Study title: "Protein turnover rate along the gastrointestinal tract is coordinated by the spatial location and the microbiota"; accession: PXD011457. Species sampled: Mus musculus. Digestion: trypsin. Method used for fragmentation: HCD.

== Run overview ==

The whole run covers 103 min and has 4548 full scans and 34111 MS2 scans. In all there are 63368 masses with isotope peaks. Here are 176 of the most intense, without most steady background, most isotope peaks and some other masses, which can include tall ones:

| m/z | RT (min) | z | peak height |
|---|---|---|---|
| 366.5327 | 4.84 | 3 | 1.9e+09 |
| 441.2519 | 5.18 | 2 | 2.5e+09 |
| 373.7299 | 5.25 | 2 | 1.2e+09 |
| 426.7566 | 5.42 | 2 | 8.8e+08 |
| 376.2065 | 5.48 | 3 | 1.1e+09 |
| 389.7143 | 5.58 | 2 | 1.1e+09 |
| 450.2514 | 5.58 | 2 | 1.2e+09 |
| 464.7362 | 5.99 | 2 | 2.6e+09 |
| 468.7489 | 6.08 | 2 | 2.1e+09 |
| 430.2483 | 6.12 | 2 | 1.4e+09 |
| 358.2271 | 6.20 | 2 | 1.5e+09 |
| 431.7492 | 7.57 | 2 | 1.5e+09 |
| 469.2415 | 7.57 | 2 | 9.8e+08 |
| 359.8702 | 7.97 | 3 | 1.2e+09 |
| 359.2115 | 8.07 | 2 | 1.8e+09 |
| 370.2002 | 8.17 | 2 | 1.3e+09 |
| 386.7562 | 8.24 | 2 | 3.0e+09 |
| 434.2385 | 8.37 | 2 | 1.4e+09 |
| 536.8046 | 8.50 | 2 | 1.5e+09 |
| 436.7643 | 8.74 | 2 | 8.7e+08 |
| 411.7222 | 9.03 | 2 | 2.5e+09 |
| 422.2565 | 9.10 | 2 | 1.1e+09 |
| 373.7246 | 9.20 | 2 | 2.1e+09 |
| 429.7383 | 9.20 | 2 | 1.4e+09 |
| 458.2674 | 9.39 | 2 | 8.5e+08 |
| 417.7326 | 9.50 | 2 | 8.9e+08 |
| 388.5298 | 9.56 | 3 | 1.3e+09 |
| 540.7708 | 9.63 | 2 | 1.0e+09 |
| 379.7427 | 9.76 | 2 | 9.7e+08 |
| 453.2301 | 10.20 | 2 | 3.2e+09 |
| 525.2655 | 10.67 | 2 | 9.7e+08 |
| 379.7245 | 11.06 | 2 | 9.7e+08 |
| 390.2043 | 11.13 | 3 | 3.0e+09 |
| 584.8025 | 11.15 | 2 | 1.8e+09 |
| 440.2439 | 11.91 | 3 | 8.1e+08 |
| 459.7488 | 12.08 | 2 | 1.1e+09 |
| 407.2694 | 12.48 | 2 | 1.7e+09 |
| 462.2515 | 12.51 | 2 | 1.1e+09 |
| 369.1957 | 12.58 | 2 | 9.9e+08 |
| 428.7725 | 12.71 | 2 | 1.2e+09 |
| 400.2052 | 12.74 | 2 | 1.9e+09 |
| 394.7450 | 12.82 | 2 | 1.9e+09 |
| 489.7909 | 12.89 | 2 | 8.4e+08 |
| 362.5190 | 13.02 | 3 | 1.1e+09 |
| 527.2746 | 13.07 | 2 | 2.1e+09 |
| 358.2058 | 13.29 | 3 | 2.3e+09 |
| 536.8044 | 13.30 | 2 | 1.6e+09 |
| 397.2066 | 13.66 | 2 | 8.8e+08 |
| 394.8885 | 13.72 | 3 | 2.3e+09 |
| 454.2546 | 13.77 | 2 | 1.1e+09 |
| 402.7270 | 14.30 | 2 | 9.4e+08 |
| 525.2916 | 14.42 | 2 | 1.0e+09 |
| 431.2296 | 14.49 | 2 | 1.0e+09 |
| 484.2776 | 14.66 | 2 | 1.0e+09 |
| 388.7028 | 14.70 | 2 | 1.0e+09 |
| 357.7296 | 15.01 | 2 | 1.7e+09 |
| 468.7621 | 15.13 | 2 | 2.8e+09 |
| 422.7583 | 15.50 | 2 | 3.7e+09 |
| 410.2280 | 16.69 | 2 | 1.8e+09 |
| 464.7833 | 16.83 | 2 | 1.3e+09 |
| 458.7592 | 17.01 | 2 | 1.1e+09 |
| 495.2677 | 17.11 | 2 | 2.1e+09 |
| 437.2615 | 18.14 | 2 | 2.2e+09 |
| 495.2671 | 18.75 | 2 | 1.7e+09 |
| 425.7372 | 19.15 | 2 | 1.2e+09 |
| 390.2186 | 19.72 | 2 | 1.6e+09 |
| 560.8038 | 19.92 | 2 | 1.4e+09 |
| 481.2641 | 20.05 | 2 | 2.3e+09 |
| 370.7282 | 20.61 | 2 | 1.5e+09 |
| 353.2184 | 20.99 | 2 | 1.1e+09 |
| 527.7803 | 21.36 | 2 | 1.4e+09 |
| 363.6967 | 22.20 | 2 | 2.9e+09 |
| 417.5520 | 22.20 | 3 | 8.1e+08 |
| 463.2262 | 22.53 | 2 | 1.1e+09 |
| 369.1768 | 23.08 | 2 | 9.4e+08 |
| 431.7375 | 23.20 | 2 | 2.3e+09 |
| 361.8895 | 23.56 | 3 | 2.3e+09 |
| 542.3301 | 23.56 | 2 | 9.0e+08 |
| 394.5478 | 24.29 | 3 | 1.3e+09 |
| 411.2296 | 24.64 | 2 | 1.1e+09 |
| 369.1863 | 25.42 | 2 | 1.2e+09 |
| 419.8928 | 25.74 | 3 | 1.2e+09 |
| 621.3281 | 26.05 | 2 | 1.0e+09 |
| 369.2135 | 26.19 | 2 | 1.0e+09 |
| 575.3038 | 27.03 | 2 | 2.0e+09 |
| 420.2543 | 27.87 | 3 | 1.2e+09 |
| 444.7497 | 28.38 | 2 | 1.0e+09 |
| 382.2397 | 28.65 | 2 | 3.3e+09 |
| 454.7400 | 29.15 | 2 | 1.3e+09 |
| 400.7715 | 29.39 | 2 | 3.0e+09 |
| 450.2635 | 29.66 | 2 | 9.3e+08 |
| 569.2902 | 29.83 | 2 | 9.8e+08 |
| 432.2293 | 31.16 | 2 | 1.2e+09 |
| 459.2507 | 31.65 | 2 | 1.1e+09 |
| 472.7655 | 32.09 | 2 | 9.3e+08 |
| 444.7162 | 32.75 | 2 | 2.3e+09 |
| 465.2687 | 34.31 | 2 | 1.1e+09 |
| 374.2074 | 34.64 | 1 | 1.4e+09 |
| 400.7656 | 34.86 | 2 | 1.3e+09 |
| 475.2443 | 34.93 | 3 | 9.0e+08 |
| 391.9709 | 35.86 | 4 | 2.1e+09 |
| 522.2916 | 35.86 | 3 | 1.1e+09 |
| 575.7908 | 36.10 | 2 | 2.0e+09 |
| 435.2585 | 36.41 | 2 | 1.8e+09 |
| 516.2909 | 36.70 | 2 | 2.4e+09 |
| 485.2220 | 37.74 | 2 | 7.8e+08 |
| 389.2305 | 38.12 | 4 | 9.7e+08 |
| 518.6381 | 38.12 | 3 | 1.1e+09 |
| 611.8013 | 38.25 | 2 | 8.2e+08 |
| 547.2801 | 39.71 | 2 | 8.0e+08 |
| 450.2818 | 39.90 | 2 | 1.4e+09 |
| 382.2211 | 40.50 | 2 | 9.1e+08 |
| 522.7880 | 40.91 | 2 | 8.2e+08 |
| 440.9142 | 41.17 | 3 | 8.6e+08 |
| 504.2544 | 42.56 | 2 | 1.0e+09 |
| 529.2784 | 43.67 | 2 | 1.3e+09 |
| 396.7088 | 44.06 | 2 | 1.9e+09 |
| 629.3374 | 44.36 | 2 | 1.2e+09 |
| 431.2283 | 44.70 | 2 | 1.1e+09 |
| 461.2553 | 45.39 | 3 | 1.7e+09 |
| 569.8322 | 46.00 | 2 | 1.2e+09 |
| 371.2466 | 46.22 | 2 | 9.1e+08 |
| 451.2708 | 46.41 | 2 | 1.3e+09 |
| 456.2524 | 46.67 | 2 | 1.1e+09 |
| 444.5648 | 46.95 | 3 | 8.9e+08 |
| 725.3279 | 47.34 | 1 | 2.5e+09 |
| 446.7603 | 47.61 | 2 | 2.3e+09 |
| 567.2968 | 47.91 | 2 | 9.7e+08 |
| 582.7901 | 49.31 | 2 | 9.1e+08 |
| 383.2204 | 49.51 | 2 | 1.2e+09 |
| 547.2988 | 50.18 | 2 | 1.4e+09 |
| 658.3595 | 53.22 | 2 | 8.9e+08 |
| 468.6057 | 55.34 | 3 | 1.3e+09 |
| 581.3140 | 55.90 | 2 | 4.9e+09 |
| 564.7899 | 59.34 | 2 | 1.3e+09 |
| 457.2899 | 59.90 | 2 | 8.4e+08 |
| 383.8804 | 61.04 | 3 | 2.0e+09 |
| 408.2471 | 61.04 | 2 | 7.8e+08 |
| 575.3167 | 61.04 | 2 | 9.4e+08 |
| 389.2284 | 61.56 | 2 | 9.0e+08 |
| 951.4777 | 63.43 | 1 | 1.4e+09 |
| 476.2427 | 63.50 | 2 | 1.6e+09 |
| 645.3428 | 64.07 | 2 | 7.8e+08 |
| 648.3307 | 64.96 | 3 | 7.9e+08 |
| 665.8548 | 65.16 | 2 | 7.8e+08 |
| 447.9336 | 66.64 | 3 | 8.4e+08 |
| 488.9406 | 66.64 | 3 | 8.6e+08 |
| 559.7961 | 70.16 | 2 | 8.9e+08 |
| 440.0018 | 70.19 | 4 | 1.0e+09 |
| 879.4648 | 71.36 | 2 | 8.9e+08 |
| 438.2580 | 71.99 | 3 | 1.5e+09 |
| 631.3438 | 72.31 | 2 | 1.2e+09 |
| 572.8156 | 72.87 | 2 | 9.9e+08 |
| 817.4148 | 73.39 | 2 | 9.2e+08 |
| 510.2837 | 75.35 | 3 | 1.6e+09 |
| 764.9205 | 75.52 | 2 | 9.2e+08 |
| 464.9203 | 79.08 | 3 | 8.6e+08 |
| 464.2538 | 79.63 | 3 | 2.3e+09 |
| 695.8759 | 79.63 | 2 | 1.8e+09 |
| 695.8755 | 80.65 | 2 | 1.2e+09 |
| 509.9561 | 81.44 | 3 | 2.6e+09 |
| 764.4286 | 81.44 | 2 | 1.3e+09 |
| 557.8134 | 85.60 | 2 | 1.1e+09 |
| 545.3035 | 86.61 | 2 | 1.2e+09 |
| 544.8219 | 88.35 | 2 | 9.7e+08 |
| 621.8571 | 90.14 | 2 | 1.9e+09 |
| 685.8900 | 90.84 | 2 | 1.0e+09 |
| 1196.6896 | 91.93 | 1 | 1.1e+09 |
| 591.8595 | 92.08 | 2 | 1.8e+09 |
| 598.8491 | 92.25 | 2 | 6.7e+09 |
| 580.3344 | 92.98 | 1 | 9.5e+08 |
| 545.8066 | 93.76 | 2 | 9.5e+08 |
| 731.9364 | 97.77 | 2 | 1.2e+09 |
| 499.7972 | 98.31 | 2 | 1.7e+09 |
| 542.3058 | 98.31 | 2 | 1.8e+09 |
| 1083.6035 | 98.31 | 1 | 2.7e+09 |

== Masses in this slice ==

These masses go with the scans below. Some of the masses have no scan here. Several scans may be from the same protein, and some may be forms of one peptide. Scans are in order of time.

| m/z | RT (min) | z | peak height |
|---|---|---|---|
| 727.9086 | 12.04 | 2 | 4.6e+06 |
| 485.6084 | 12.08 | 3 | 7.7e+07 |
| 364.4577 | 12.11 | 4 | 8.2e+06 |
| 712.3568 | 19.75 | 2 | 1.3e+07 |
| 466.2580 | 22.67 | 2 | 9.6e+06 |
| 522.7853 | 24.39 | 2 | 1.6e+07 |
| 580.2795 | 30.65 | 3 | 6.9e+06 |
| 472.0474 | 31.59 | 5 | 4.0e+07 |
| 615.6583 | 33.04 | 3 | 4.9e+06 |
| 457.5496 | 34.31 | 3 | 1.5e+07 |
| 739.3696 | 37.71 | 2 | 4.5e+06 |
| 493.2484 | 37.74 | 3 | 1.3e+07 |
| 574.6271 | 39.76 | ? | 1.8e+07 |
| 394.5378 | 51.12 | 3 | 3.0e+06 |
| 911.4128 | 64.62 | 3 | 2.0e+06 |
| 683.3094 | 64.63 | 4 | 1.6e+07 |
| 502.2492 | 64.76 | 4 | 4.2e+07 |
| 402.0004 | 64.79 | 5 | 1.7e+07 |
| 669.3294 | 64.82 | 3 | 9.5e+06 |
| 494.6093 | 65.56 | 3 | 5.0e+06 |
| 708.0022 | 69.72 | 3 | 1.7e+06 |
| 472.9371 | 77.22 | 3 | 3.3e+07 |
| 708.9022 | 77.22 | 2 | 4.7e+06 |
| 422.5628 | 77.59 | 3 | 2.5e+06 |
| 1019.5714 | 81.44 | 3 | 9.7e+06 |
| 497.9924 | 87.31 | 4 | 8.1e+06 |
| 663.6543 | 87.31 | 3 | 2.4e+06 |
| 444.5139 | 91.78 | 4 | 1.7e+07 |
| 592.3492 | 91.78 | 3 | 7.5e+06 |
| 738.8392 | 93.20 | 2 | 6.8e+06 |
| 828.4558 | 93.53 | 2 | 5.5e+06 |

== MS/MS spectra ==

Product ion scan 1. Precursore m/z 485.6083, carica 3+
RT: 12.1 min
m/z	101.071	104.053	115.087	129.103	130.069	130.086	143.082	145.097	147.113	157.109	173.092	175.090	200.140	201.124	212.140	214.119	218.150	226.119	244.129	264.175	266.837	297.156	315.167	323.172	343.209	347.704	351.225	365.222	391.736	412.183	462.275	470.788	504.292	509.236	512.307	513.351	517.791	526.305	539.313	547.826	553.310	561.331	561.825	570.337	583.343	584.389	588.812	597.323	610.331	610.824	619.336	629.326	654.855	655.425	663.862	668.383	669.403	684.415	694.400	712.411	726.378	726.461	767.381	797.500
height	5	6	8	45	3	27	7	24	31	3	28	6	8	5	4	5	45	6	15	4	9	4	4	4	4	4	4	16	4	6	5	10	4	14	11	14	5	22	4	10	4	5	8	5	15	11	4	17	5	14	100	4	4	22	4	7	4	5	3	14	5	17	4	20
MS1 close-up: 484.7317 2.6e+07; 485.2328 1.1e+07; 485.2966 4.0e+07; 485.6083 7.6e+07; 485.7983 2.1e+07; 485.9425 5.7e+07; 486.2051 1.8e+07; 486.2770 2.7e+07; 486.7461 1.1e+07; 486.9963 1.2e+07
Fragment matches: y1 +K at 147.113, y2 +A at 218.150, y6 at 629.326, y6++ at 315.167, y7 +P at 726.378, b4++ at 264.175, b6++ +TT at 365.222, b8++ +PP at 462.275, b9++ +Q at 526.305, b10++ +A at 561.825, b11++ +D at 619.336, b12++ +A at 654.855, y1-H2O at 129.103, y1-NH3 at 130.086, y2-H2O at 200.140, y2-NH3 at 201.124, b6-NH3 at 712.411, b9-NH3++ at 517.791, b10-NH3++ at 553.310, b11-H2O++ at 610.331, b11-NH3++ at 610.824, int(PQ) at 226.119, int(PQA) at 297.156, int(PPQ) at 323.172, int(PQAD) at 412.183, int(PPQAD) at 509.236, imm. Q at 101.071
Ranking:
- RTLRTTPPQADAK (near certain)
Source protein: Acyl-CoA dehydrogenase family member 11 (Acad11, Q80XL6)

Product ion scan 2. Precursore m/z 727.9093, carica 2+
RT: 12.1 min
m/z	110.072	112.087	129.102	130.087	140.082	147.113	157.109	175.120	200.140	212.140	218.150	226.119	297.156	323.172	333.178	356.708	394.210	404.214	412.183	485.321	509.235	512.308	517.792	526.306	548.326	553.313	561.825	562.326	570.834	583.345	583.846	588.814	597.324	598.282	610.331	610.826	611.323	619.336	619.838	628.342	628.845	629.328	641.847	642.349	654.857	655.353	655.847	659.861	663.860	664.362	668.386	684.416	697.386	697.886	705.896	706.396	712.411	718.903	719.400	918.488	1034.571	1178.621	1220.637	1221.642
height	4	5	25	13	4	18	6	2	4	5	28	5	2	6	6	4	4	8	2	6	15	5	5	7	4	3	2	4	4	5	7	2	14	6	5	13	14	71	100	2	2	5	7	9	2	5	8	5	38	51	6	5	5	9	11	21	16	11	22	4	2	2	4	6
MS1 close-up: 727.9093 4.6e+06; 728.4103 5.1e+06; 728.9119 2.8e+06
Same neutral mass as scan 1, in a different charge state and at about the same time. Shared peaks include that scan's b9++, b10++, b11++, b12++, y1, y2 and y6.
Fragment matches: y1 +K at 147.113, y2 +A at 218.150, y3 +D at 333.178, y4 +A at 404.214, y6 +PQ at 629.328, b9++ at 526.306, b10++ +A at 561.825, b11++ +D at 619.336, b12++ +A at 654.857, y1-H2O at 129.102, y1-NH3 at 130.087, y2-H2O at 200.140, b6-NH3 at 712.411, b6-NH3++ at 356.708, b9-NH3 at 1034.571, b9-NH3++ at 517.792, b10-NH3++ at 553.313, b11-NH3 at 1220.637, b11-H2O++ at 610.331, b11-NH3++ at 610.826, precursor-H2O++ at 718.903, precursor-NH3++ at 719.400, int(PQA) at 297.156, int(PPQ) at 323.172, int(PPQA) at 394.210, int(PQAD) at 412.183, int(PPQAD) at 509.235, imm. R-NH3 at 112.087, b11-NH3++ isotope at 611.323, b11++ isotope at 619.838, b11-NH3 isotope at 1221.642
Ranking:
- RTLRTTPPQADAK (very likely)
Source protein: Acyl-CoA dehydrogenase family member 11 (Acad11, Q80XL6)

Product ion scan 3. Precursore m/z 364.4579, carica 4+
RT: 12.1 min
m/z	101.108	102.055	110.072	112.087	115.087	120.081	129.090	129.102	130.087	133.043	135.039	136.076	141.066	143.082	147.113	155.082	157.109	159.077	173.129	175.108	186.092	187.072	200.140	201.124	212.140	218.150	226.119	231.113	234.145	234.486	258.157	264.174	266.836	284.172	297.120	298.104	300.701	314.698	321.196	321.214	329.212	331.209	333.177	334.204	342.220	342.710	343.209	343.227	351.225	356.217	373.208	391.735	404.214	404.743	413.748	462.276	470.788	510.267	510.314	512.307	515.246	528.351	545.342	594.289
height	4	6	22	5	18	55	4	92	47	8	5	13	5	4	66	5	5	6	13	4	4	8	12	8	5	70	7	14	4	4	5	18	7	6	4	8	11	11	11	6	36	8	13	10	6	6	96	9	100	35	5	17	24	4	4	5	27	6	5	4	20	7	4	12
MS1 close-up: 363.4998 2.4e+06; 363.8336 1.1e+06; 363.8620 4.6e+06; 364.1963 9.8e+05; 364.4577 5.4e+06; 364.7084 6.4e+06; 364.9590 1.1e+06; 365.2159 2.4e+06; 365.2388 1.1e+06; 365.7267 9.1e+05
Same neutral mass as scan 1, in a different charge state and at about the same time. The peaks in common include scan 1's b4++, b8++, y1 and y2.
Fragment matches: y1 +K at 147.113, y2 +A at 218.150, y3 +D at 333.177, y4 +A at 404.214, b2 +RT at 258.157, b4++ +LR at 264.174, b5++ +T at 314.698, b7++ +TP at 413.748, b8++ +P at 462.276, y1-H2O at 129.102, y1-NH3 at 130.087, y2-H2O at 200.140, y2-NH3 at 201.124, y5-NH3 at 515.246, b4-NH3 at 510.314, b6-H2O++ at 356.217, b7-H2O++ at 404.743, imm. K at 101.108, imm. R-NH3 at 112.087
Ranking:
- RTLRTTPPQADAK (near certain)
Source protein: Acyl-CoA dehydrogenase family member 11 (Acad11, Q80XL6)

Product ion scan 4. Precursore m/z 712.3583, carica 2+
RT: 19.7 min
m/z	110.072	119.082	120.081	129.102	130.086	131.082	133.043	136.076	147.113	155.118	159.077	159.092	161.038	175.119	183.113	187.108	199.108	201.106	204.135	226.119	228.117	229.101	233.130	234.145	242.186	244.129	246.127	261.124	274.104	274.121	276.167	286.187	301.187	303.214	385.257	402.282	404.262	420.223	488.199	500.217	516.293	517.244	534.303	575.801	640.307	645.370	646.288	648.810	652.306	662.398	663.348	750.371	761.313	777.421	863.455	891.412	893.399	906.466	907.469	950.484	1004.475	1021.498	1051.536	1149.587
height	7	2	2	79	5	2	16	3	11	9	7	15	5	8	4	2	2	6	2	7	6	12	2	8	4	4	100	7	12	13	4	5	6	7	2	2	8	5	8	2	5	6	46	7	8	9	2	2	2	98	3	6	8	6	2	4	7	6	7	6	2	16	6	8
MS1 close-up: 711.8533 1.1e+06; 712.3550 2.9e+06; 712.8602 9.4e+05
Fragment matches: y1 +K at 147.113, y2 +R at 303.214, y3 +T at 404.262, y6 +GSD at 663.348, y7 +S at 750.371, y8 +L at 863.455, y9 +S at 950.484, y10 +T at 1051.536, y11++ +V at 575.801, b2 +SA at 159.077, b3 +D at 274.104, y1-H2O at 129.102, y1-NH3 at 130.086, y2-NH3 at 286.187, a2 at 131.082
Ranking:
- SADVTSLSGSDTRK (very likely)
Source protein: Phosphatidylinositol 4-phosphate 3-kinase C2 domain-containing subunit alpha (Pik3c2a, Q61194)
Likely interfering peptide: C(+57.02)LKDEDPYVRK, charge 2, m/z 711.86; its peaks: b2 at 274.121, y3 at 402.282, b4 at 517.244, b5 at 646.288, y5 at 662.398, b6 at 761.313, y6 at 777.421, y7 at 906.466, y8 at 1021.498, y9 at 1149.587

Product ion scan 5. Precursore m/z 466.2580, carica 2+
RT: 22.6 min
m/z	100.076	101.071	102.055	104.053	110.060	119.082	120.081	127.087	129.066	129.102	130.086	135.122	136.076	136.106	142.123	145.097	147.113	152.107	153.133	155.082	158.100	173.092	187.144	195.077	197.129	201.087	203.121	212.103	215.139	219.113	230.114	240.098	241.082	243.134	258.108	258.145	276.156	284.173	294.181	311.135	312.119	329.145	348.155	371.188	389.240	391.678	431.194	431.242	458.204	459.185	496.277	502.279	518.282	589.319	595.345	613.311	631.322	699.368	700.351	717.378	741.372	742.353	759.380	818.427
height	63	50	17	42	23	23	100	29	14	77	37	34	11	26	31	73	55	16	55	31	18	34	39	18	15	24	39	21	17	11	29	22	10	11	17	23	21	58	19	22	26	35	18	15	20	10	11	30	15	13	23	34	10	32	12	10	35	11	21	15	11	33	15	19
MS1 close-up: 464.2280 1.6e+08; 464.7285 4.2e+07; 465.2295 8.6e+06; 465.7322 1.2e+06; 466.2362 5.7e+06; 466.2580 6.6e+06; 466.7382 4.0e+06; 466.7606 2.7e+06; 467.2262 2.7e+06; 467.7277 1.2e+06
Fragment matches: y1 +K at 147.113, y2 +E at 276.156, y3 +L at 389.240, y4 +E at 518.282, y5 +A at 589.319, y6 +Q at 717.378, y7 +T at 818.427, b2 +LT at 215.139, y1-H2O at 129.102, y1-NH3 at 130.086, y2-H2O at 258.145, y6-H2O at 699.368, y6-NH3 at 700.351, b2-H2O at 197.129, a2 at 187.144, imm. Q at 101.071, imm. E at 102.055
Ranking:
- LTQAELEK (near certain)
Source protein: Phosphatidylinositol 4-phosphate 3-kinase C2 domain-containing subunit alpha (Pik3c2a, Q61194)

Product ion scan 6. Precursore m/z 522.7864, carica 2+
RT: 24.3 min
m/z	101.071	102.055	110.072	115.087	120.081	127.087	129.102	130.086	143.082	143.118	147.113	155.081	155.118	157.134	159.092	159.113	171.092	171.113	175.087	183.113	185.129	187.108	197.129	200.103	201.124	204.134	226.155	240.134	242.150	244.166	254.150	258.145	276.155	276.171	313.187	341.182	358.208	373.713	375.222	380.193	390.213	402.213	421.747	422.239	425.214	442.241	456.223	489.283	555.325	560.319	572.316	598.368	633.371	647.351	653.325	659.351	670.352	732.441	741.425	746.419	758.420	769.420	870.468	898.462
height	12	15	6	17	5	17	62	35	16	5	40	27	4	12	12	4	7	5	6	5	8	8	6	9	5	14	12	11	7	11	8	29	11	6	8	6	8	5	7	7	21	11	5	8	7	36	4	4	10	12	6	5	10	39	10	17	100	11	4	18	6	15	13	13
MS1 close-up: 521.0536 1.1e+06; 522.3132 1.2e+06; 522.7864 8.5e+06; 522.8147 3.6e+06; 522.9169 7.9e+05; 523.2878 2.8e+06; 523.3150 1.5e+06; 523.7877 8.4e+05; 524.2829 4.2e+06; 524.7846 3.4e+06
Fragment matches: y1 +K at 147.113, y2 +E at 276.155, y3 +V at 375.222, b4 at 442.241, b5 +I at 555.325, b6 +D at 670.352, b7 +V at 769.420, b8 +E at 898.462, y1-H2O at 129.102, y1-NH3 at 130.086, y2-H2O at 258.145, b4-NH3 at 425.214, b6-NH3 at 653.325, a7 at 741.425, a8 at 870.468, imm. E at 102.055
Ranking:
- RAVDIDVEK (near certain)
Source protein: Phosphatidylinositol 4-phosphate 3-kinase C2 domain-containing subunit alpha (Pik3c2a, Q61194)

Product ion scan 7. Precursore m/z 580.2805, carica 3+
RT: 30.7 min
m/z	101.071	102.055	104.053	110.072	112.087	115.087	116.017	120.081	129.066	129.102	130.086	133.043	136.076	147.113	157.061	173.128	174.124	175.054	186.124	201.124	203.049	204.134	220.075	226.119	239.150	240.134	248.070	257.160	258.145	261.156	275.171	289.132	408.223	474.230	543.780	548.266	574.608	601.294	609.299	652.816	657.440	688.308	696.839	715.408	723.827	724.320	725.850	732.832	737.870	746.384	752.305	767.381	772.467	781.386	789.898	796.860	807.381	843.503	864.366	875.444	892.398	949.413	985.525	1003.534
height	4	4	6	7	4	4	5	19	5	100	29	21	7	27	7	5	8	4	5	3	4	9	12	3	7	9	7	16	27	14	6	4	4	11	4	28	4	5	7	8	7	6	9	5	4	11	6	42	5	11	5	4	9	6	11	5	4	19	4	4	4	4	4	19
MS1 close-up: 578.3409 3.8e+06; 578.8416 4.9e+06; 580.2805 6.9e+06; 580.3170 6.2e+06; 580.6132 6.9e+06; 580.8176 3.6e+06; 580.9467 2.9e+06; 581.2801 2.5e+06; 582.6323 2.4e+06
Fragment matches: y1 +K at 147.113, y2 +Q at 275.171, y12++ at 746.384, y13++ +S at 789.898, b2 +C(+57.02)S at 248.070, b7 at 864.366, b12++ at 732.832, b13++ +Q at 796.860, y1-H2O at 129.102, y1-NH3 at 130.086, y2-H2O at 257.160, y2-NH3 at 258.145, y12-NH3++ at 737.870, y13-NH3++ at 781.386, b12-H2O++ at 723.827, b12-NH3++ at 724.320, a1 at 133.043, a2 at 220.075, precursor-NH3+++ at 574.608, imm. Q at 101.071, imm. E at 102.055, imm. M at 104.053, imm. R-NH3 at 112.087
Ranking:
- C(+57.02)SMSRLELSREDQK (very likely)
Source protein: Baculoviral IAP repeat-containing protein 1b (Naip2, Q9QUK4)

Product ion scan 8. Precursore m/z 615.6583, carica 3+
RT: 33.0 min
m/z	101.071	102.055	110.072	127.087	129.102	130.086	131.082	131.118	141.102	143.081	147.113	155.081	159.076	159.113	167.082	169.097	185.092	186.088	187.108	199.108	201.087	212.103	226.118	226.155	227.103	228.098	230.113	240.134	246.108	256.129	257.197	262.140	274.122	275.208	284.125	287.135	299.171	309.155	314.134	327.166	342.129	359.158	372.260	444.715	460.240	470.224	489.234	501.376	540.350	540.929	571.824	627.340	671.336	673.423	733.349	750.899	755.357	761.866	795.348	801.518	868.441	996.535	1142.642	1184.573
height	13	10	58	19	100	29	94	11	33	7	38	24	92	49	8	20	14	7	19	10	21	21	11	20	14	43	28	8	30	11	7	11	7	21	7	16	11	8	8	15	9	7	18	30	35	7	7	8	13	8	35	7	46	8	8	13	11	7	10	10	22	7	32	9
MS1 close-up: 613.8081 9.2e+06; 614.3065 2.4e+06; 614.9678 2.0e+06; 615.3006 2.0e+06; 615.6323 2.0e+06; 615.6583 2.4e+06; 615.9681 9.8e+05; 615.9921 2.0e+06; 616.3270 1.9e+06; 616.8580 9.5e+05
Fragment matches: y1 +K at 147.113, y2 +K at 275.208, y4 +II at 501.376, y6 +GD at 673.423, y7 +K at 801.518, y10 +PED at 1142.642, y10++ at 571.824, y14++ at 750.899, b2 +SA at 159.076, b3 +S at 246.108, y1-H2O at 129.102, y1-NH3 at 130.086, y2-H2O at 257.197, y11-H2O++ at 627.340, b3-H2O at 228.098, b4-H2O at 327.166, a2 at 131.082, int(SAA-H2O) at 212.103, int(SAA) at 230.113, int(PED) at 342.129, int(SAAE) at 359.158, int(PEDK) at 470.224, imm. E at 102.055
Ranking:
- SASVSAAEPEDKGDIIKK (near certain)
Source protein: Intermembrane lipid transfer protein VPS13A (Vps13a, Q5H8C4)

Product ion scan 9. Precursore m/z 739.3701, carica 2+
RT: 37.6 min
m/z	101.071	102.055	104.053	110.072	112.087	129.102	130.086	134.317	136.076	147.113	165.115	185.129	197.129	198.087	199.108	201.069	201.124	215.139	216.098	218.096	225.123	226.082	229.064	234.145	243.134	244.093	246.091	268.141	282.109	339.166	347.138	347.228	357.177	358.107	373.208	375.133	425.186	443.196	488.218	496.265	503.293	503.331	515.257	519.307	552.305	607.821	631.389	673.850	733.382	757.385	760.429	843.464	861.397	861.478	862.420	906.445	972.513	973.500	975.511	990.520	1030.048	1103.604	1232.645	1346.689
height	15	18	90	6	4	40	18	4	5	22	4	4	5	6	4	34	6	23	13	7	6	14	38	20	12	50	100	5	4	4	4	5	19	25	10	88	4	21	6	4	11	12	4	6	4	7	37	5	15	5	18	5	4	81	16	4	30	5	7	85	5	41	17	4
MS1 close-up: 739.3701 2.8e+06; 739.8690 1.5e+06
Fragment matches: y1 +K at 147.113, y2 +S at 234.145, y3 +L at 347.228, y4 +R at 503.331, y5 +Q at 631.389, y6 +E at 760.429, y7 +T at 861.478, y8 +E at 990.520, y9 +L at 1103.604, y9++ at 552.305, y10 +E at 1232.645, y11 +N at 1346.689, y11++ at 673.850, b2 +MN at 246.091, b3 +E at 375.133, b4 +L at 488.218, y1-H2O at 129.102, y1-NH3 at 130.086, y7-H2O at 843.464, y8-H2O at 972.513, y8-NH3 at 973.500, y10-H2O++ at 607.821, b2-NH3 at 229.064, b3-NH3 at 358.107, a2 at 218.096, a3 at 347.138, int(LS) at 201.124, int(EL-CO) at 215.139, int(NE-CO) at 216.098, int(EL-H2O) at 225.123, int(NE-H2O) at 226.082, int(EL) at 243.134, int(NE) at 244.093, int(NEL-H2O) at 339.166, int(NEL) at 357.177, int(TEQR) at 515.257, imm. Q at 101.071, imm. E at 102.055, imm. M at 104.053, imm. R-NH3 at 112.087
Ranking:
- MNELETEQRLSK (near certain)
Source protein: Protein Hook homolog 1 (Hook1, Q8BIL5)

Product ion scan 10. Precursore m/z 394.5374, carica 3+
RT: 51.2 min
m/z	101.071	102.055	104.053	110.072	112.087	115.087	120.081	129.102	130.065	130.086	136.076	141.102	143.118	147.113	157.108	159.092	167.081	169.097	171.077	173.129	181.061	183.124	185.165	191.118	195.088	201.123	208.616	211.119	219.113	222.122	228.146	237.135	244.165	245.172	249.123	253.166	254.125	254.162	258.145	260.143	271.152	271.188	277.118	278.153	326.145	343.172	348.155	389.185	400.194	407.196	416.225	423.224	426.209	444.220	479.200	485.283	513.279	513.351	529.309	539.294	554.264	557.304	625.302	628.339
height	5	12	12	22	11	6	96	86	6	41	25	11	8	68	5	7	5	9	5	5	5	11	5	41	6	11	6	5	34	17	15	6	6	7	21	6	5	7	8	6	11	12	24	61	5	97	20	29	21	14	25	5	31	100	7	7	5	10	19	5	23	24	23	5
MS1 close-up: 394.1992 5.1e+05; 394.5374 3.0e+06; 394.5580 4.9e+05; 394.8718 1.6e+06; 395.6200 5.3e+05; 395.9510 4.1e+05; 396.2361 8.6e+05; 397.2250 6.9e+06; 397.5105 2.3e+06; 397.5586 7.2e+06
Fragment matches: y1 +K at 147.113, y2 +M at 278.153, y3 +E at 407.196, y4 +F at 554.264, y5 +A at 625.302, b2 +RA at 228.146, b3 +D at 343.172, b4 +T at 444.220, b5 +L at 557.304, b6 +A at 628.339, y1-H2O at 129.102, y1-NH3 at 130.086, y2-H2O at 260.143, y3-H2O at 389.185, b2-NH3 at 211.119, b3-NH3 at 326.145, b4-H2O at 426.209, b5-H2O at 539.294, a4 at 416.225, a5 at 529.309, int(AF-CO) at 191.118, int(AF) at 219.113, int(FE-CO) at 249.123, int(FE) at 277.118, int(AFE) at 348.155, imm. E at 102.055, imm. M at 104.053, imm. R-NH3 at 112.087, imm. F at 120.081
Ranking:
- RADTLAFEMK (near certain)
Source protein: Protein Hook homolog 1 (Hook1, Q8BIL5)

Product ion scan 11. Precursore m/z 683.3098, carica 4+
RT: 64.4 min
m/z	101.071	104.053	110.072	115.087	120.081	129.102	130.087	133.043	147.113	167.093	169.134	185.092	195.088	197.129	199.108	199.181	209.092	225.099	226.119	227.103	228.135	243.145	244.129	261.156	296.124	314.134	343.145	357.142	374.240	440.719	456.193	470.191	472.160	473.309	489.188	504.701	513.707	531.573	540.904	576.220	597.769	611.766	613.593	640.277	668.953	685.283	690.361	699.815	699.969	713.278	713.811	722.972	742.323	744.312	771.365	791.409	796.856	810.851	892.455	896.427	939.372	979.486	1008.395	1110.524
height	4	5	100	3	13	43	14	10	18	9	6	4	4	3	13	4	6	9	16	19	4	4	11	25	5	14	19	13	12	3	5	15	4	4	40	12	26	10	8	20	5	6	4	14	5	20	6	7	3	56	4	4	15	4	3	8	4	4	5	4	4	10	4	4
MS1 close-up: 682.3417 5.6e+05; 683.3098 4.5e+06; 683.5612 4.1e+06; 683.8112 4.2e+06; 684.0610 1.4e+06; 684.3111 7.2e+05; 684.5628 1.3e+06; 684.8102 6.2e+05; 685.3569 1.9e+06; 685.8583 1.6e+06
Fragment matches: y1 +K at 147.113, y2 +N at 261.156, y3 +L at 374.240, y4 +V at 473.309, y6 +GC(+57.02) at 690.361, y7 +T at 791.409, y8 +T at 892.455, y9 +S at 979.486, y10 +M at 1110.524, y17++ at 896.427, b4 at 489.188, b5 +S at 576.220, b6 +H at 713.278, b6++ at 357.142, b8 +PE at 939.372, b8++ at 470.191, b9++ +S at 513.707, b11++ +PV at 611.766, b12++ +G at 640.277, b13++ +F at 713.811, b14++ +G at 742.323, b15++ +H at 810.851, b15+++ at 540.904, b17+++ +MS at 613.593, b20+++ +TTG at 699.969, y1-H2O at 129.102, y1-NH3 at 130.087, y2-H2O at 243.145, y2-NH3 at 244.129, b4-NH3 at 472.160, b9-H2O at 1008.395, b9-H2O++ at 504.701, a6 at 685.283, int(GH-CO) at 167.093, int(PV-CO) at 169.134, int(SP) at 185.092, int(GH) at 195.088, int(PV) at 197.129, int(PE-CO) at 199.108, int(PE-H2O) at 209.092, int(SH) at 225.099, int(PE) at 227.103, int(LN) at 228.135, int(PES-H2O) at 296.124, int(PES) at 314.134, imm. M at 104.053, imm. H at 110.072, imm. F at 120.081, imm. C(cam) at 133.043
Ranking:
- RC(+57.02)GDSHPESPVGFGHMSTTGC(+57.02)VLNK (near certain)
Source protein: Choline/ethanolaminephosphotransferase 1 (Cept1, Q8BGS7)

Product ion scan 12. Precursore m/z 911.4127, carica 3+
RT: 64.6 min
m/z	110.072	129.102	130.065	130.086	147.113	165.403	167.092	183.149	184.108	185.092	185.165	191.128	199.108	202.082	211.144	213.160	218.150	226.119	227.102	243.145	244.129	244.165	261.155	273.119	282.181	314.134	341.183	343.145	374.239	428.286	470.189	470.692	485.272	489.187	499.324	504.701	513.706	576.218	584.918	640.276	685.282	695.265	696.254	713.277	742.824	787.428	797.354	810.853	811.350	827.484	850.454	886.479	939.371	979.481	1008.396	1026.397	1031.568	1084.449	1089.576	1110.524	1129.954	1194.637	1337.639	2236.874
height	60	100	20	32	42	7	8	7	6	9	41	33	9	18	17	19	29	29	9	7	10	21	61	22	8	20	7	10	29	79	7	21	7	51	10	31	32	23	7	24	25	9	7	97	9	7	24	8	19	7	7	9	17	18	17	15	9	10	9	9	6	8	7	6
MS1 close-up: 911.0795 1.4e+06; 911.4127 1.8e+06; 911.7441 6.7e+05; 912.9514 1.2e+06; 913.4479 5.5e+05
Fragment matches: y1 +K at 147.113, y2 +N at 261.155, y3 +L at 374.239, y9 at 979.481, y10 +M at 1110.524, b4 at 489.187, b5 +S at 576.218, b6 +H at 713.277, b8 +PE at 939.371, b8++ at 470.189, b9 +S at 1026.397, b9++ at 513.706, b12++ +PVG at 640.276, b15++ +FGH at 810.853, y1-H2O at 129.102, y1-NH3 at 130.086, y2-H2O at 243.145, y2-NH3 at 244.129, b6-H2O at 695.265, b6-NH3 at 696.254, b9-H2O at 1008.396, b9-H2O++ at 504.701, a6 at 685.282, int(SP) at 185.092, int(VL-CO) at 185.165, int(PE-CO) at 199.108, int(VL) at 213.160, int(PE) at 227.102, int(PES) at 314.134, int(SPVG) at 341.183, imm. H at 110.072, b8++ isotope at 470.692, b15++ isotope at 811.350
Ranking:
- RC(+57.02)GDSHPESPVGFGHMSTTGC(+57.02)VLNK at M+2 (very likely)
Source protein: Choline/ethanolaminephosphotransferase 1 (Cept1, Q8BGS7)

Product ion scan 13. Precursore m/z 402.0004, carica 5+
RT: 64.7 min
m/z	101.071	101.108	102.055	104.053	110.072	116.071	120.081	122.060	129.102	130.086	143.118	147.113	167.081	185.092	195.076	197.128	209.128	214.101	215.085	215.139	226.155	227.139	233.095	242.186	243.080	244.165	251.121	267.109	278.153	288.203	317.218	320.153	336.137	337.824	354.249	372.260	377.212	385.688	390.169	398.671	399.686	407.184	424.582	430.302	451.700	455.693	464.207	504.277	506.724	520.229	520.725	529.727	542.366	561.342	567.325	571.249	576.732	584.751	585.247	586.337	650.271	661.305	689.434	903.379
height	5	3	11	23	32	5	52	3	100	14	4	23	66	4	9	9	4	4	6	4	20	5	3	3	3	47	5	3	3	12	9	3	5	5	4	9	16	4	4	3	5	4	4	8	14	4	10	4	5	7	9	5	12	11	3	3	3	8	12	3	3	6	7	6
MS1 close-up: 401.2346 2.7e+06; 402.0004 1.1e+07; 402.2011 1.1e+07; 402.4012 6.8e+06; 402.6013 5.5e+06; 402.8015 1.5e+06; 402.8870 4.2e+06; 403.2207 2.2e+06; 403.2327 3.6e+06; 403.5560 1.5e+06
Fragment matches: y1 +K at 147.113, y2 +P at 244.165, y3 +K at 372.260, y5 +GL at 542.366, y6 +F at 689.434, y1-H2O at 129.102, y1-NH3 at 130.086, y2-H2O at 226.155, y2-NH3 at 227.139, y3-H2O at 354.249, b2-NH3 at 243.080, b7-NH3 at 903.379, b7-H2O++ at 451.700, b8-H2O++ at 520.229, b8-NH3++ at 520.725, b9-H2O++ at 584.751, b9-NH3++ at 585.247, b10-H2O++ at 650.271, a1 at 101.071, int(LK) at 242.186, int(HE) at 267.109, int(MFG) at 336.137, imm. K at 101.108, imm. E at 102.055, imm. M at 104.053, imm. H at 110.072, imm. F at 120.081
Ranking:
- QMNQRFDHEMFGLKPK (very likely)
Source protein: Flavin-containing monooxygenase 5 (Fmo5, P97872)

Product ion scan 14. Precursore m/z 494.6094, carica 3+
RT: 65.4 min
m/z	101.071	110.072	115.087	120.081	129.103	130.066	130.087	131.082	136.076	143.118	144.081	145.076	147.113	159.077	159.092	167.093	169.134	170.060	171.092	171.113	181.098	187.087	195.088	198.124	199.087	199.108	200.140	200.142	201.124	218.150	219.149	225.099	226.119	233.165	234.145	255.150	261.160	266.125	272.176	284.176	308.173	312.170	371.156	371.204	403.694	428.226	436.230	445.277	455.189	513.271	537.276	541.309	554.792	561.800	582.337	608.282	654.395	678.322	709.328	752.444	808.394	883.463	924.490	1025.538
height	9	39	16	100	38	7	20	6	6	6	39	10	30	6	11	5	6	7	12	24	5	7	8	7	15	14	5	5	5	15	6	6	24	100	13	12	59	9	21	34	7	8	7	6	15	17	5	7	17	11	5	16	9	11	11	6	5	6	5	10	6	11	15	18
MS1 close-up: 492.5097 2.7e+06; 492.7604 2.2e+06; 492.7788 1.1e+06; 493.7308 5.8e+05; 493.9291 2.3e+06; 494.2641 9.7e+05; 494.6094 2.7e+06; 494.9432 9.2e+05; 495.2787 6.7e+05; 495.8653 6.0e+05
Fragment matches: y1 +K at 147.113, y2 +A at 218.150, y4 +QV at 445.277, y5 +H at 582.337, y7 +GI at 752.444, y9 +GD at 924.490, y10 +T at 1025.538, y10++ at 513.271, y11++ +P at 561.800, b2 +LF at 261.160, y1-H2O at 129.103, y1-NH3 at 130.087, y2-H2O at 200.140, y2-NH3 at 201.124, a2 at 233.165, int(TG-CO) at 131.082, int(GI-CO) at 143.118, int(TG) at 159.077, int(GI) at 171.113, int(PT-H2O) at 181.098, int(PT) at 199.108, int(HQ) at 266.125, int(GIH) at 308.173, int(PTGD) at 371.156, int(GIHQ) at 436.230, imm. Q at 101.071, imm. H at 110.072, imm. F at 120.081
Ranking:
- LFVPTGDGIHQVAK (near certain)
Source protein: Baculoviral IAP repeat-containing protein 1b (Naip2, Q9QUK4)

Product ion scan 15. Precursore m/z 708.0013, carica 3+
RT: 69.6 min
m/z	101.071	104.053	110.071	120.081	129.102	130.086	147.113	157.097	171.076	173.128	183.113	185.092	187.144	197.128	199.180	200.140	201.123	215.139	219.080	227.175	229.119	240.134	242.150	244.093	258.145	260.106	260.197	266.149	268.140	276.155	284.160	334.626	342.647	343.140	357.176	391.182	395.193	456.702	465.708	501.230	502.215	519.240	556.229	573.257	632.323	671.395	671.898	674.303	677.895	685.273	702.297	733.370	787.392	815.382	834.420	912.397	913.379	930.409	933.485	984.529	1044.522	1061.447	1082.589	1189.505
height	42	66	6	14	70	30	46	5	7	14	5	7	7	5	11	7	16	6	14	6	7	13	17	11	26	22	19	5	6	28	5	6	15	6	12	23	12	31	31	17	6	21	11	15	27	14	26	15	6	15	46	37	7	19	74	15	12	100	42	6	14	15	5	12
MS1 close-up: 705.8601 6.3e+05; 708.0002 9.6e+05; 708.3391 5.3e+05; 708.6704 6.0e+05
Fragment matches: y1 +K at 147.113, y2 +E at 276.155, y3 +D at 391.182, y4 +Q at 519.240, y5 +L at 632.323, y6 +T at 733.370, y7 +T at 834.420, y8 +V at 933.485, b4 at 573.257, b5 +E at 702.297, b6 +L at 815.382, b7 +D at 930.409, b7++ at 465.708, b8 +M at 1061.447, b9 +Q at 1189.505, y1-H2O at 129.102, y1-NH3 at 130.086, y2-H2O at 258.145, y4-H2O at 501.230, y4-NH3 at 502.215, y9-NH3 at 1044.522, b2-NH3 at 268.140, b4-NH3 at 556.229, b5-NH3 at 685.273, b5-H2O++ at 342.647, b5-NH3++ at 343.140, b7-H2O at 912.397, b7-NH3 at 913.379, b7-H2O++ at 456.702, a1 at 101.071, a5 at 674.303, a6 at 787.392, int(VT-CO) at 173.128, int(VT-H2O) at 183.113, int(TL-CO) at 187.144, int(TL-H2O) at 197.128, int(VT) at 201.123, int(TL) at 215.139, int(LD) at 229.119, int(LQ) at 242.150, int(QD) at 244.093, int(MQ) at 260.106, int(LQD) at 357.176, imm. M at 104.053
Ranking:
- QRC(+57.02)QELDMQVTTLQDEK (near certain)
Source protein: Protein Hook homolog 1 (Hook1, Q8BIL5)

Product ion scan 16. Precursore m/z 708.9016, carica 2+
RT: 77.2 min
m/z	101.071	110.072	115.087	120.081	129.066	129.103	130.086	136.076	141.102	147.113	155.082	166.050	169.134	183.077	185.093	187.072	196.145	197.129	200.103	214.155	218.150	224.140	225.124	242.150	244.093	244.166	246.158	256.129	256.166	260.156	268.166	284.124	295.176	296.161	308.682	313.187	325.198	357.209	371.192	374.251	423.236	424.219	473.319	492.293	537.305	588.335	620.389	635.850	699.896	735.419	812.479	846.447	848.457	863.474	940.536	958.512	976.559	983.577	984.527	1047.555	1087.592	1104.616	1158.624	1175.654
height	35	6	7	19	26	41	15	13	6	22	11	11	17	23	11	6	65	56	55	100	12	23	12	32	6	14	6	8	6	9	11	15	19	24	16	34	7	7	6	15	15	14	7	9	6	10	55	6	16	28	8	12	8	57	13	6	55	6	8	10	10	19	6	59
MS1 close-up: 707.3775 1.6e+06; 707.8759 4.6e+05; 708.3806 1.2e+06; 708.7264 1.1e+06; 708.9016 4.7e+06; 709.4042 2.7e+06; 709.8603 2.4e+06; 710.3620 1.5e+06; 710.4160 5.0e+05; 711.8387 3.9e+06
Fragment matches: y1 +K at 147.113, y2 +A at 218.150, y3 +R at 374.251, y4 +V at 473.319, y5 +F at 620.389, y6 +D at 735.419, y7 +Q at 863.474, y8 +L at 976.559, y9 +Q at 1104.616, y10 +A at 1175.654, y10++ at 588.335, b2 +QI at 242.150, b3 +A at 313.187, b11++ at 635.850, y1-H2O at 129.103, y1-NH3 at 130.086, y7-NH3 at 846.447, y9-NH3 at 1087.592, y10-NH3 at 1158.624, b2-H2O at 224.140, b2-NH3 at 225.124, b3-H2O at 295.176, b3-NH3 at 296.161, b4-H2O at 423.236, b4-NH3 at 424.219, b5-NH3 at 537.305, a1 at 101.071, a2 at 214.155, precursor-H2O++ at 699.896, int(AQ) at 200.103, int(QD) at 244.093, imm. F at 120.081
Ranking:
- QIAQLQDFVRAK (near certain)
Source protein: Syntaxin-5 (Stx5, Q8K1E0)

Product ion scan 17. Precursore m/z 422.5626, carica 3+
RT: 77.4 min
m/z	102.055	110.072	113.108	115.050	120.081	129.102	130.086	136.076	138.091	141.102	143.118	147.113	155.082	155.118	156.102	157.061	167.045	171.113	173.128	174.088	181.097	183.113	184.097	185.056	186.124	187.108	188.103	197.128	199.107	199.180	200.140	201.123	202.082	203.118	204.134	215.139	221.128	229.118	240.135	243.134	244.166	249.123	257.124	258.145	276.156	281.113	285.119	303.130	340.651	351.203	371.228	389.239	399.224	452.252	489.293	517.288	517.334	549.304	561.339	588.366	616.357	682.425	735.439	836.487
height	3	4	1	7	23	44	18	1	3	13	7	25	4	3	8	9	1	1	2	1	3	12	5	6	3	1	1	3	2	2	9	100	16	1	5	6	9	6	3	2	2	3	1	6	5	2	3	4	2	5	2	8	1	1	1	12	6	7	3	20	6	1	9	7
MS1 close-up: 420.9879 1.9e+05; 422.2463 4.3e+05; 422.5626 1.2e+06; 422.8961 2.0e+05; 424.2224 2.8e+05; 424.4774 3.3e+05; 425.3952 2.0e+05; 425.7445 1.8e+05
Fragment matches: y1 +K at 147.113, y2 +E at 276.156, y3 +L at 389.239, y4 +K at 517.334, y5 +A at 588.366, y6 +F at 735.439, y7 +T at 836.487, b2 +DL at 229.118, y1-H2O at 129.102, y1-NH3 at 130.086, y2-H2O at 258.145, y3-H2O at 371.228, a2 at 201.123, int(SN-CO) at 174.088, int(AK) at 200.140, int(SN) at 202.082, int(LE-CO) at 215.139, int(TF-CO) at 221.128, int(LE) at 243.134, int(TF) at 249.123, int(SNT-H2O) at 285.119, int(SNT) at 303.130, imm. E at 102.055, imm. F at 120.081
Ranking:
- DLSNTFAKLEK (near certain)
Source protein: Syntaxin-5 (Stx5, Q8K1E0)
Likely interfering peptide: RFVNVVPTFGK, charge 3, m/z 421.91; its peaks: y2 at 204.134, y3 at 351.203, y4 at 452.252, b4 at 517.288, y5 at 549.304, b5 at 616.357

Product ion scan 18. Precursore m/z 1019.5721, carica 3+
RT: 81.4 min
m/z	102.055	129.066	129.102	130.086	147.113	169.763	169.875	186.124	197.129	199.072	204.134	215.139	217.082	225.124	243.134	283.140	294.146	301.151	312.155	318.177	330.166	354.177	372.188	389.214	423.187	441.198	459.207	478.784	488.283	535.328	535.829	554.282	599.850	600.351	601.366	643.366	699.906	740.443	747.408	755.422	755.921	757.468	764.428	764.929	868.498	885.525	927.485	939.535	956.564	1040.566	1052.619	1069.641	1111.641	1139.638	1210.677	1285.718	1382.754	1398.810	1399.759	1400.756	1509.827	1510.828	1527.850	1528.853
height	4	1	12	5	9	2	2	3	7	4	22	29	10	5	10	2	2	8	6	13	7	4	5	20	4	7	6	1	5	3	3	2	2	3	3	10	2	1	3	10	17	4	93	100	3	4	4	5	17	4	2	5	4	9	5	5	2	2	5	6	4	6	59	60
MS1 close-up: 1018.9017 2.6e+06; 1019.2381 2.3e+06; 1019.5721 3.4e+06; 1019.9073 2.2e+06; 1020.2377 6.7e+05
Fragment matches: nothing assigned
Ranking: no confident match

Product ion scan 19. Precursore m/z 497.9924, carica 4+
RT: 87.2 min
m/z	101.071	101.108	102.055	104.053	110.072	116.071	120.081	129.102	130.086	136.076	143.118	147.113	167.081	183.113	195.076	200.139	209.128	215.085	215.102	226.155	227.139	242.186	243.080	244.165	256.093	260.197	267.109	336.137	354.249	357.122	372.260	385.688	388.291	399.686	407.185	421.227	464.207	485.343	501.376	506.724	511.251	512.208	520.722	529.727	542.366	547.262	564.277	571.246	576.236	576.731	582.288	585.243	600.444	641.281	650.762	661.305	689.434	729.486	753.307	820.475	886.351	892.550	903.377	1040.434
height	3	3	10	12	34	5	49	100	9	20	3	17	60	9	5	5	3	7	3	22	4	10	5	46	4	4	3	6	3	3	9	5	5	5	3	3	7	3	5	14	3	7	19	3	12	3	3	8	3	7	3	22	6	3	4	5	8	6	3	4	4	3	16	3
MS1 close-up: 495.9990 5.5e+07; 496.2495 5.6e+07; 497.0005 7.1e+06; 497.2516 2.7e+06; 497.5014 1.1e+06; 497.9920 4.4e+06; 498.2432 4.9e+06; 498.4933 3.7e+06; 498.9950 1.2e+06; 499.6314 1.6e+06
Relative to scan 13, this peptide measures about 17.03 Da lighter. Recurring here: scan 13's y1, y2, y3, y5 and y6.
Fragment matches: y1 +K at 147.113, y2 +P at 244.165, y3 +K at 372.260, y4 +L at 485.343, y5 +G at 542.366, y6 +F at 689.434, y7 +M at 820.475, b2 +(-17.03)-QM at 243.080, b3 +N at 357.122, b5 +QR at 641.281, b7 +FD at 903.377, b8 +H at 1040.434, b8++ at 520.722, b9++ +E at 585.243, b10++ +M at 650.762, y1-H2O at 129.102, y1-NH3 at 130.086, y2-H2O at 226.155, y2-NH3 at 227.139, y3-H2O at 354.249, b7-NH3 at 886.351, b8-NH3++ at 512.208, b9-H2O++ at 576.236, b9-NH3++ at 576.731, a2 at 215.085, int(LK) at 242.186, int(HE) at 267.109, int(MFG) at 336.137, int(QRFD) at 547.262, imm. Q at 101.071, imm. K at 101.108, imm. E at 102.055, imm. M at 104.053, imm. H at 110.072, imm. F at 120.081
Ranking:
- (-17.03)-QMNQRFDHEMFGLKPK (near certain)
Source protein: Flavin-containing monooxygenase 5 (Fmo5, P97872)

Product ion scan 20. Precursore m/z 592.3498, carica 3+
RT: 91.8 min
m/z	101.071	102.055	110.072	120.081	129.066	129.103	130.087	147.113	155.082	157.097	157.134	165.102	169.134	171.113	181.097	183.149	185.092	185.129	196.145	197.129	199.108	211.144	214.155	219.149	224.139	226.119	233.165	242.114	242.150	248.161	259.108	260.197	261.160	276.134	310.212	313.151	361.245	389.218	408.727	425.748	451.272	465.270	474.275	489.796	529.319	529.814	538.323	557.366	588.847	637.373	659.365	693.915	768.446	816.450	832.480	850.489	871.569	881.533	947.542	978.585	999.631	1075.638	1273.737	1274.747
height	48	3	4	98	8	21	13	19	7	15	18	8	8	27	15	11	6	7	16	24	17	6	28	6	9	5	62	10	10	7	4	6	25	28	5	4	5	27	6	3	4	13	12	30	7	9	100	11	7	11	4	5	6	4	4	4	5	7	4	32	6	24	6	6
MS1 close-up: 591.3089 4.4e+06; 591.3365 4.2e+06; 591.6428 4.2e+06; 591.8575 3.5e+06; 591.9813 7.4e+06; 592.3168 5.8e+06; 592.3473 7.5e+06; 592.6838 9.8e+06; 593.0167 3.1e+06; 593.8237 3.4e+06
Fragment matches: y1 +K at 147.113, y2 +L at 260.197, y6 at 768.446, y7 +L at 881.533, y8 +P at 978.585, y8++ at 489.796, y9 +P at 1075.638, y9++ at 538.323, y10++ +T at 588.847, y11 +P at 1273.737, y11++ at 637.373, y12++ +L at 693.915, b2 +LF at 261.160, b3 +Q at 389.218, y1-H2O at 129.103, y1-NH3 at 130.087, y9-H2O++ at 529.319, y9-NH3++ at 529.814, a2 at 233.165, int(PT-CO) at 171.113, int(PT-H2O) at 181.097, int(LP-CO) at 183.149, int(PT) at 199.108, int(LP) at 211.144, int(QL-CO) at 214.155, int(QL) at 242.150, int(FQ) at 276.134, imm. Q at 101.071, imm. H at 110.072, imm. F at 120.081, y11 isotope at 1274.747
Ranking:
- LFQLPTPPLSRHQLK (near certain)
Source protein: Choline/ethanolaminephosphotransferase 1 (Cept1, Q8BGS7)
Likely interfering peptide: SPGASLLPVLTK, charge 2, m/z 591.86; its peaks: b2 at 185.092, b3 at 242.114, y2 at 248.161, b4 at 313.151, y3 at 361.245, y5 at 557.366

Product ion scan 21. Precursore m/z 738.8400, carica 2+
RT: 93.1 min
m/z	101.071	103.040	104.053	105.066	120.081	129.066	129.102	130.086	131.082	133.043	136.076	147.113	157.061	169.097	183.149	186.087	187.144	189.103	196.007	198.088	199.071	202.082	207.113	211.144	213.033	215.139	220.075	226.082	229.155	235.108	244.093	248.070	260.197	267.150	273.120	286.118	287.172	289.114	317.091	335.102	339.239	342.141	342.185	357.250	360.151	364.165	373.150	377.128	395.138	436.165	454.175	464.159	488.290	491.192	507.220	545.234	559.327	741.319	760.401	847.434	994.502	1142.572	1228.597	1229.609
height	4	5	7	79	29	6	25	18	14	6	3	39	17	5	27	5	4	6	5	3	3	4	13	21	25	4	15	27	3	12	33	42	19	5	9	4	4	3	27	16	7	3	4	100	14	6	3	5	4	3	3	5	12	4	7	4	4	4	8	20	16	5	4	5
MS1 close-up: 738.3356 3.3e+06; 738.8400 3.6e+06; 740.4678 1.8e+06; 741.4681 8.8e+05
Fragment matches: y1 +K at 147.113, y2 +L at 260.197, y3 +P at 357.250, y4 +M at 488.290, y5 +A at 559.327, y7 +SN at 760.401, y8 +S at 847.434, y9 +F at 994.502, y11 +SF at 1228.597, b2 +SC(+57.02) at 248.070, b3 +S at 335.102, y1-H2O at 129.102, y1-NH3 at 130.086, y3-H2O at 339.239, b3-H2O at 317.091, b4-H2O at 464.159, a2 at 220.075, int(PL-CO) at 183.149, int(NA) at 186.087, int(SN) at 202.082, int(SF-CO) at 207.113, int(PL) at 211.144, int(SF) at 235.108, int(SNA) at 273.120, int(SSN) at 289.114, int(MPL) at 342.185, int(SSNA) at 360.151, int(C(+57.02)SF-H2O) at 377.128, int(C(+57.02)SF) at 395.138, imm. M at 104.053, imm. F at 120.081, imm. C(cam) at 133.043, y11 isotope at 1229.609
Ranking:
- SC(+57.02)SFFSSNAMPLK at M+1 (near certain)
Source protein: Phosphatidylinositol 4-phosphate 3-kinase C2 domain-containing subunit alpha (Pik3c2a, Q61194)

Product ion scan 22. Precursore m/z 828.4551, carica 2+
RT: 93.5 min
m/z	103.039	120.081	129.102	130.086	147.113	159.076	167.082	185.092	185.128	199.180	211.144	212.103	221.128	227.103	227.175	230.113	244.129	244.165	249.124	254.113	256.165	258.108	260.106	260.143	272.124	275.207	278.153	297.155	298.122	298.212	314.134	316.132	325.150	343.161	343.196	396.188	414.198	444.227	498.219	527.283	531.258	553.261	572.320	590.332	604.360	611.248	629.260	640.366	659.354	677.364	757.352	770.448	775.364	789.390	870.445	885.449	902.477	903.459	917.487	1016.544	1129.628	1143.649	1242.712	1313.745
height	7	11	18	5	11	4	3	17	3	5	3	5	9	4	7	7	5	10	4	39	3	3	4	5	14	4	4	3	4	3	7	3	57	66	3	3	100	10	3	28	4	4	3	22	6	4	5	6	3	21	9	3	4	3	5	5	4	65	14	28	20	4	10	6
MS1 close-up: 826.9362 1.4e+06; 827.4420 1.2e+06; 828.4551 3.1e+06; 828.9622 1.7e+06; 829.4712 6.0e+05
Fragment matches: y1 +K at 147.113, y2 +K at 275.207, y5 +PSM at 590.332, y6 +S at 677.364, y8 +PE at 903.459, y9 +L at 1016.544, y10 +I at 1129.628, y11 +L at 1242.712, y12 +A at 1313.745, b2 +(+42.01)-AA at 185.092, b3 +S at 272.124, b4 +A at 343.161, b5 +A at 414.198, b6 +L at 527.283, b7 +I at 640.366, y1-H2O at 129.102, y1-NH3 at 130.086, y5-H2O at 572.320, y6-H2O at 659.354, y8-H2O at 885.449, b2-H2O at 167.082, b3-H2O at 254.113, b4-H2O at 325.150, b5-H2O at 396.188, a3 at 244.129, int(AS) at 159.076, int(AL) at 185.128, int(LI-CO) at 199.180, int(LP) at 211.144, int(ASA-H2O) at 212.103, int(PE) at 227.103, int(LI) at 227.175, int(ASA) at 230.113, int(AAL) at 256.165, int(MK) at 260.143, int(PSM-H2O) at 298.122, int(ALI) at 298.212, int(PES) at 314.134, int(PSM) at 316.132, int(SAAL) at 343.196, int(PSMK) at 444.227, int(PESPS) at 498.219, int(PESPSM) at 629.260
Ranking:
- (+42.01)-AASAALILPESPSMKK (near certain)
Source protein: COMM domain-containing protein 10 (Commd10, Q8JZY2)

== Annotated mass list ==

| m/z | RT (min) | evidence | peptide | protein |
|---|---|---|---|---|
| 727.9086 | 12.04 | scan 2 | RTLRTTPPQADAK | Acad11 |
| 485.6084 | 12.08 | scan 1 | RTLRTTPPQADAK | Acad11 |
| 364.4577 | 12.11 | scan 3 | RTLRTTPPQADAK | Acad11 |
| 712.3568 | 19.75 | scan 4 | SADVTSLSGSDTRK | Pik3c2a |
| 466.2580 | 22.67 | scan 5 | LTQAELEK | Pik3c2a |
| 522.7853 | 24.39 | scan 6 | RAVDIDVEK | Pik3c2a |
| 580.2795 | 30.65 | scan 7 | C(+57.02)SMSRLELSREDQK | Naip2 |
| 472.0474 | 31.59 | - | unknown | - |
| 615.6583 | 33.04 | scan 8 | SASVSAAEPEDKGDIIKK | Vps13a |
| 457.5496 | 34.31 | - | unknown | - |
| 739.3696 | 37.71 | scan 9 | MNELETEQRLSK | Hook1 |
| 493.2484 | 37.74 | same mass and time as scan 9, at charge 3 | MNELETEQRLSK | Hook1 |
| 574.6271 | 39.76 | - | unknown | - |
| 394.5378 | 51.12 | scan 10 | RADTLAFEMK | Hook1 |
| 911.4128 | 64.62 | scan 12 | RC(+57.02)GDSHPESPVGFGHMSTTGC(+57.02)VLNK at M+2 | Cept1 |
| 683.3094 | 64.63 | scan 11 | RC(+57.02)GDSHPESPVGFGHMSTTGC(+57.02)VLNK | Cept1 |
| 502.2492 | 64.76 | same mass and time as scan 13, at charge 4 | QMNQRFDHEMFGLKPK | Fmo5 |
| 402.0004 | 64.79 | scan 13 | QMNQRFDHEMFGLKPK | Fmo5 |
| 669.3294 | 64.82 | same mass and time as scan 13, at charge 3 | QMNQRFDHEMFGLKPK | Fmo5 |
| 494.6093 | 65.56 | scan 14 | LFVPTGDGIHQVAK | Naip2 |
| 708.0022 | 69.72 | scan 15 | QRC(+57.02)QELDMQVTTLQDEK | Hook1 |
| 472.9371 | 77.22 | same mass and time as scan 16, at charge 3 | QIAQLQDFVRAK | Stx5 |
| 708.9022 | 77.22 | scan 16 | QIAQLQDFVRAK | Stx5 |
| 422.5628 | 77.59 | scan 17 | DLSNTFAKLEK | Stx5 |
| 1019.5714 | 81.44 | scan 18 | unknown | - |
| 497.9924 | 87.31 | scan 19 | (-17.03)-QMNQRFDHEMFGLKPK | Fmo5 |
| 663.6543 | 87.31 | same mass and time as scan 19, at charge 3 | (-17.03)-QMNQRFDHEMFGLKPK | Fmo5 |
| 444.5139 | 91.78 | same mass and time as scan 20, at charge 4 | LFQLPTPPLSRHQLK | Cept1 |
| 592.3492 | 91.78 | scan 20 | LFQLPTPPLSRHQLK | Cept1 |
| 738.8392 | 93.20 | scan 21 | SC(+57.02)SFFSSNAMPLK at M+1 | Pik3c2a |
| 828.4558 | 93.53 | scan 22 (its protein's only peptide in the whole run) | (+42.01)-AASAALILPESPSMKK | Commd10 (rests on one peptide) |

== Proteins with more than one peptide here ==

- Scans 4, 5, 6 and 21: 4 peptides of Phosphatidylinositol 4-phosphate 3-kinase C2 domain-containing subunit alpha (Pik3c2a, Q61194). These scans cover residues 86-102, 615-628 and 1108-1120 of its 1686 residues.
- Scans 7 and 14: 2 peptides of Baculoviral IAP repeat-containing protein 1b (Naip2, Q9QUK4). These scans cover residues 1102-1115 and 1284-1297 of its 1447 residues.
- Scans 9, 10 and 15: 3 peptides of Protein Hook homolog 1 (Hook1, Q8BIL5). These scans cover residues 199-215, 391-400 and 503-514 of its 728 residues.
- Scans 11, 12 and 20: 2 peptides of Choline/ethanolaminephosphotransferase 1 (Cept1, Q8BGS7). These scans cover residues 10-49 of its 416 residues.
- Scans 16 and 17: 2 peptides of Syntaxin-5 (Stx5, Q8K1E0). These scans cover residues 104-114 and 149-160 of its 355 residues.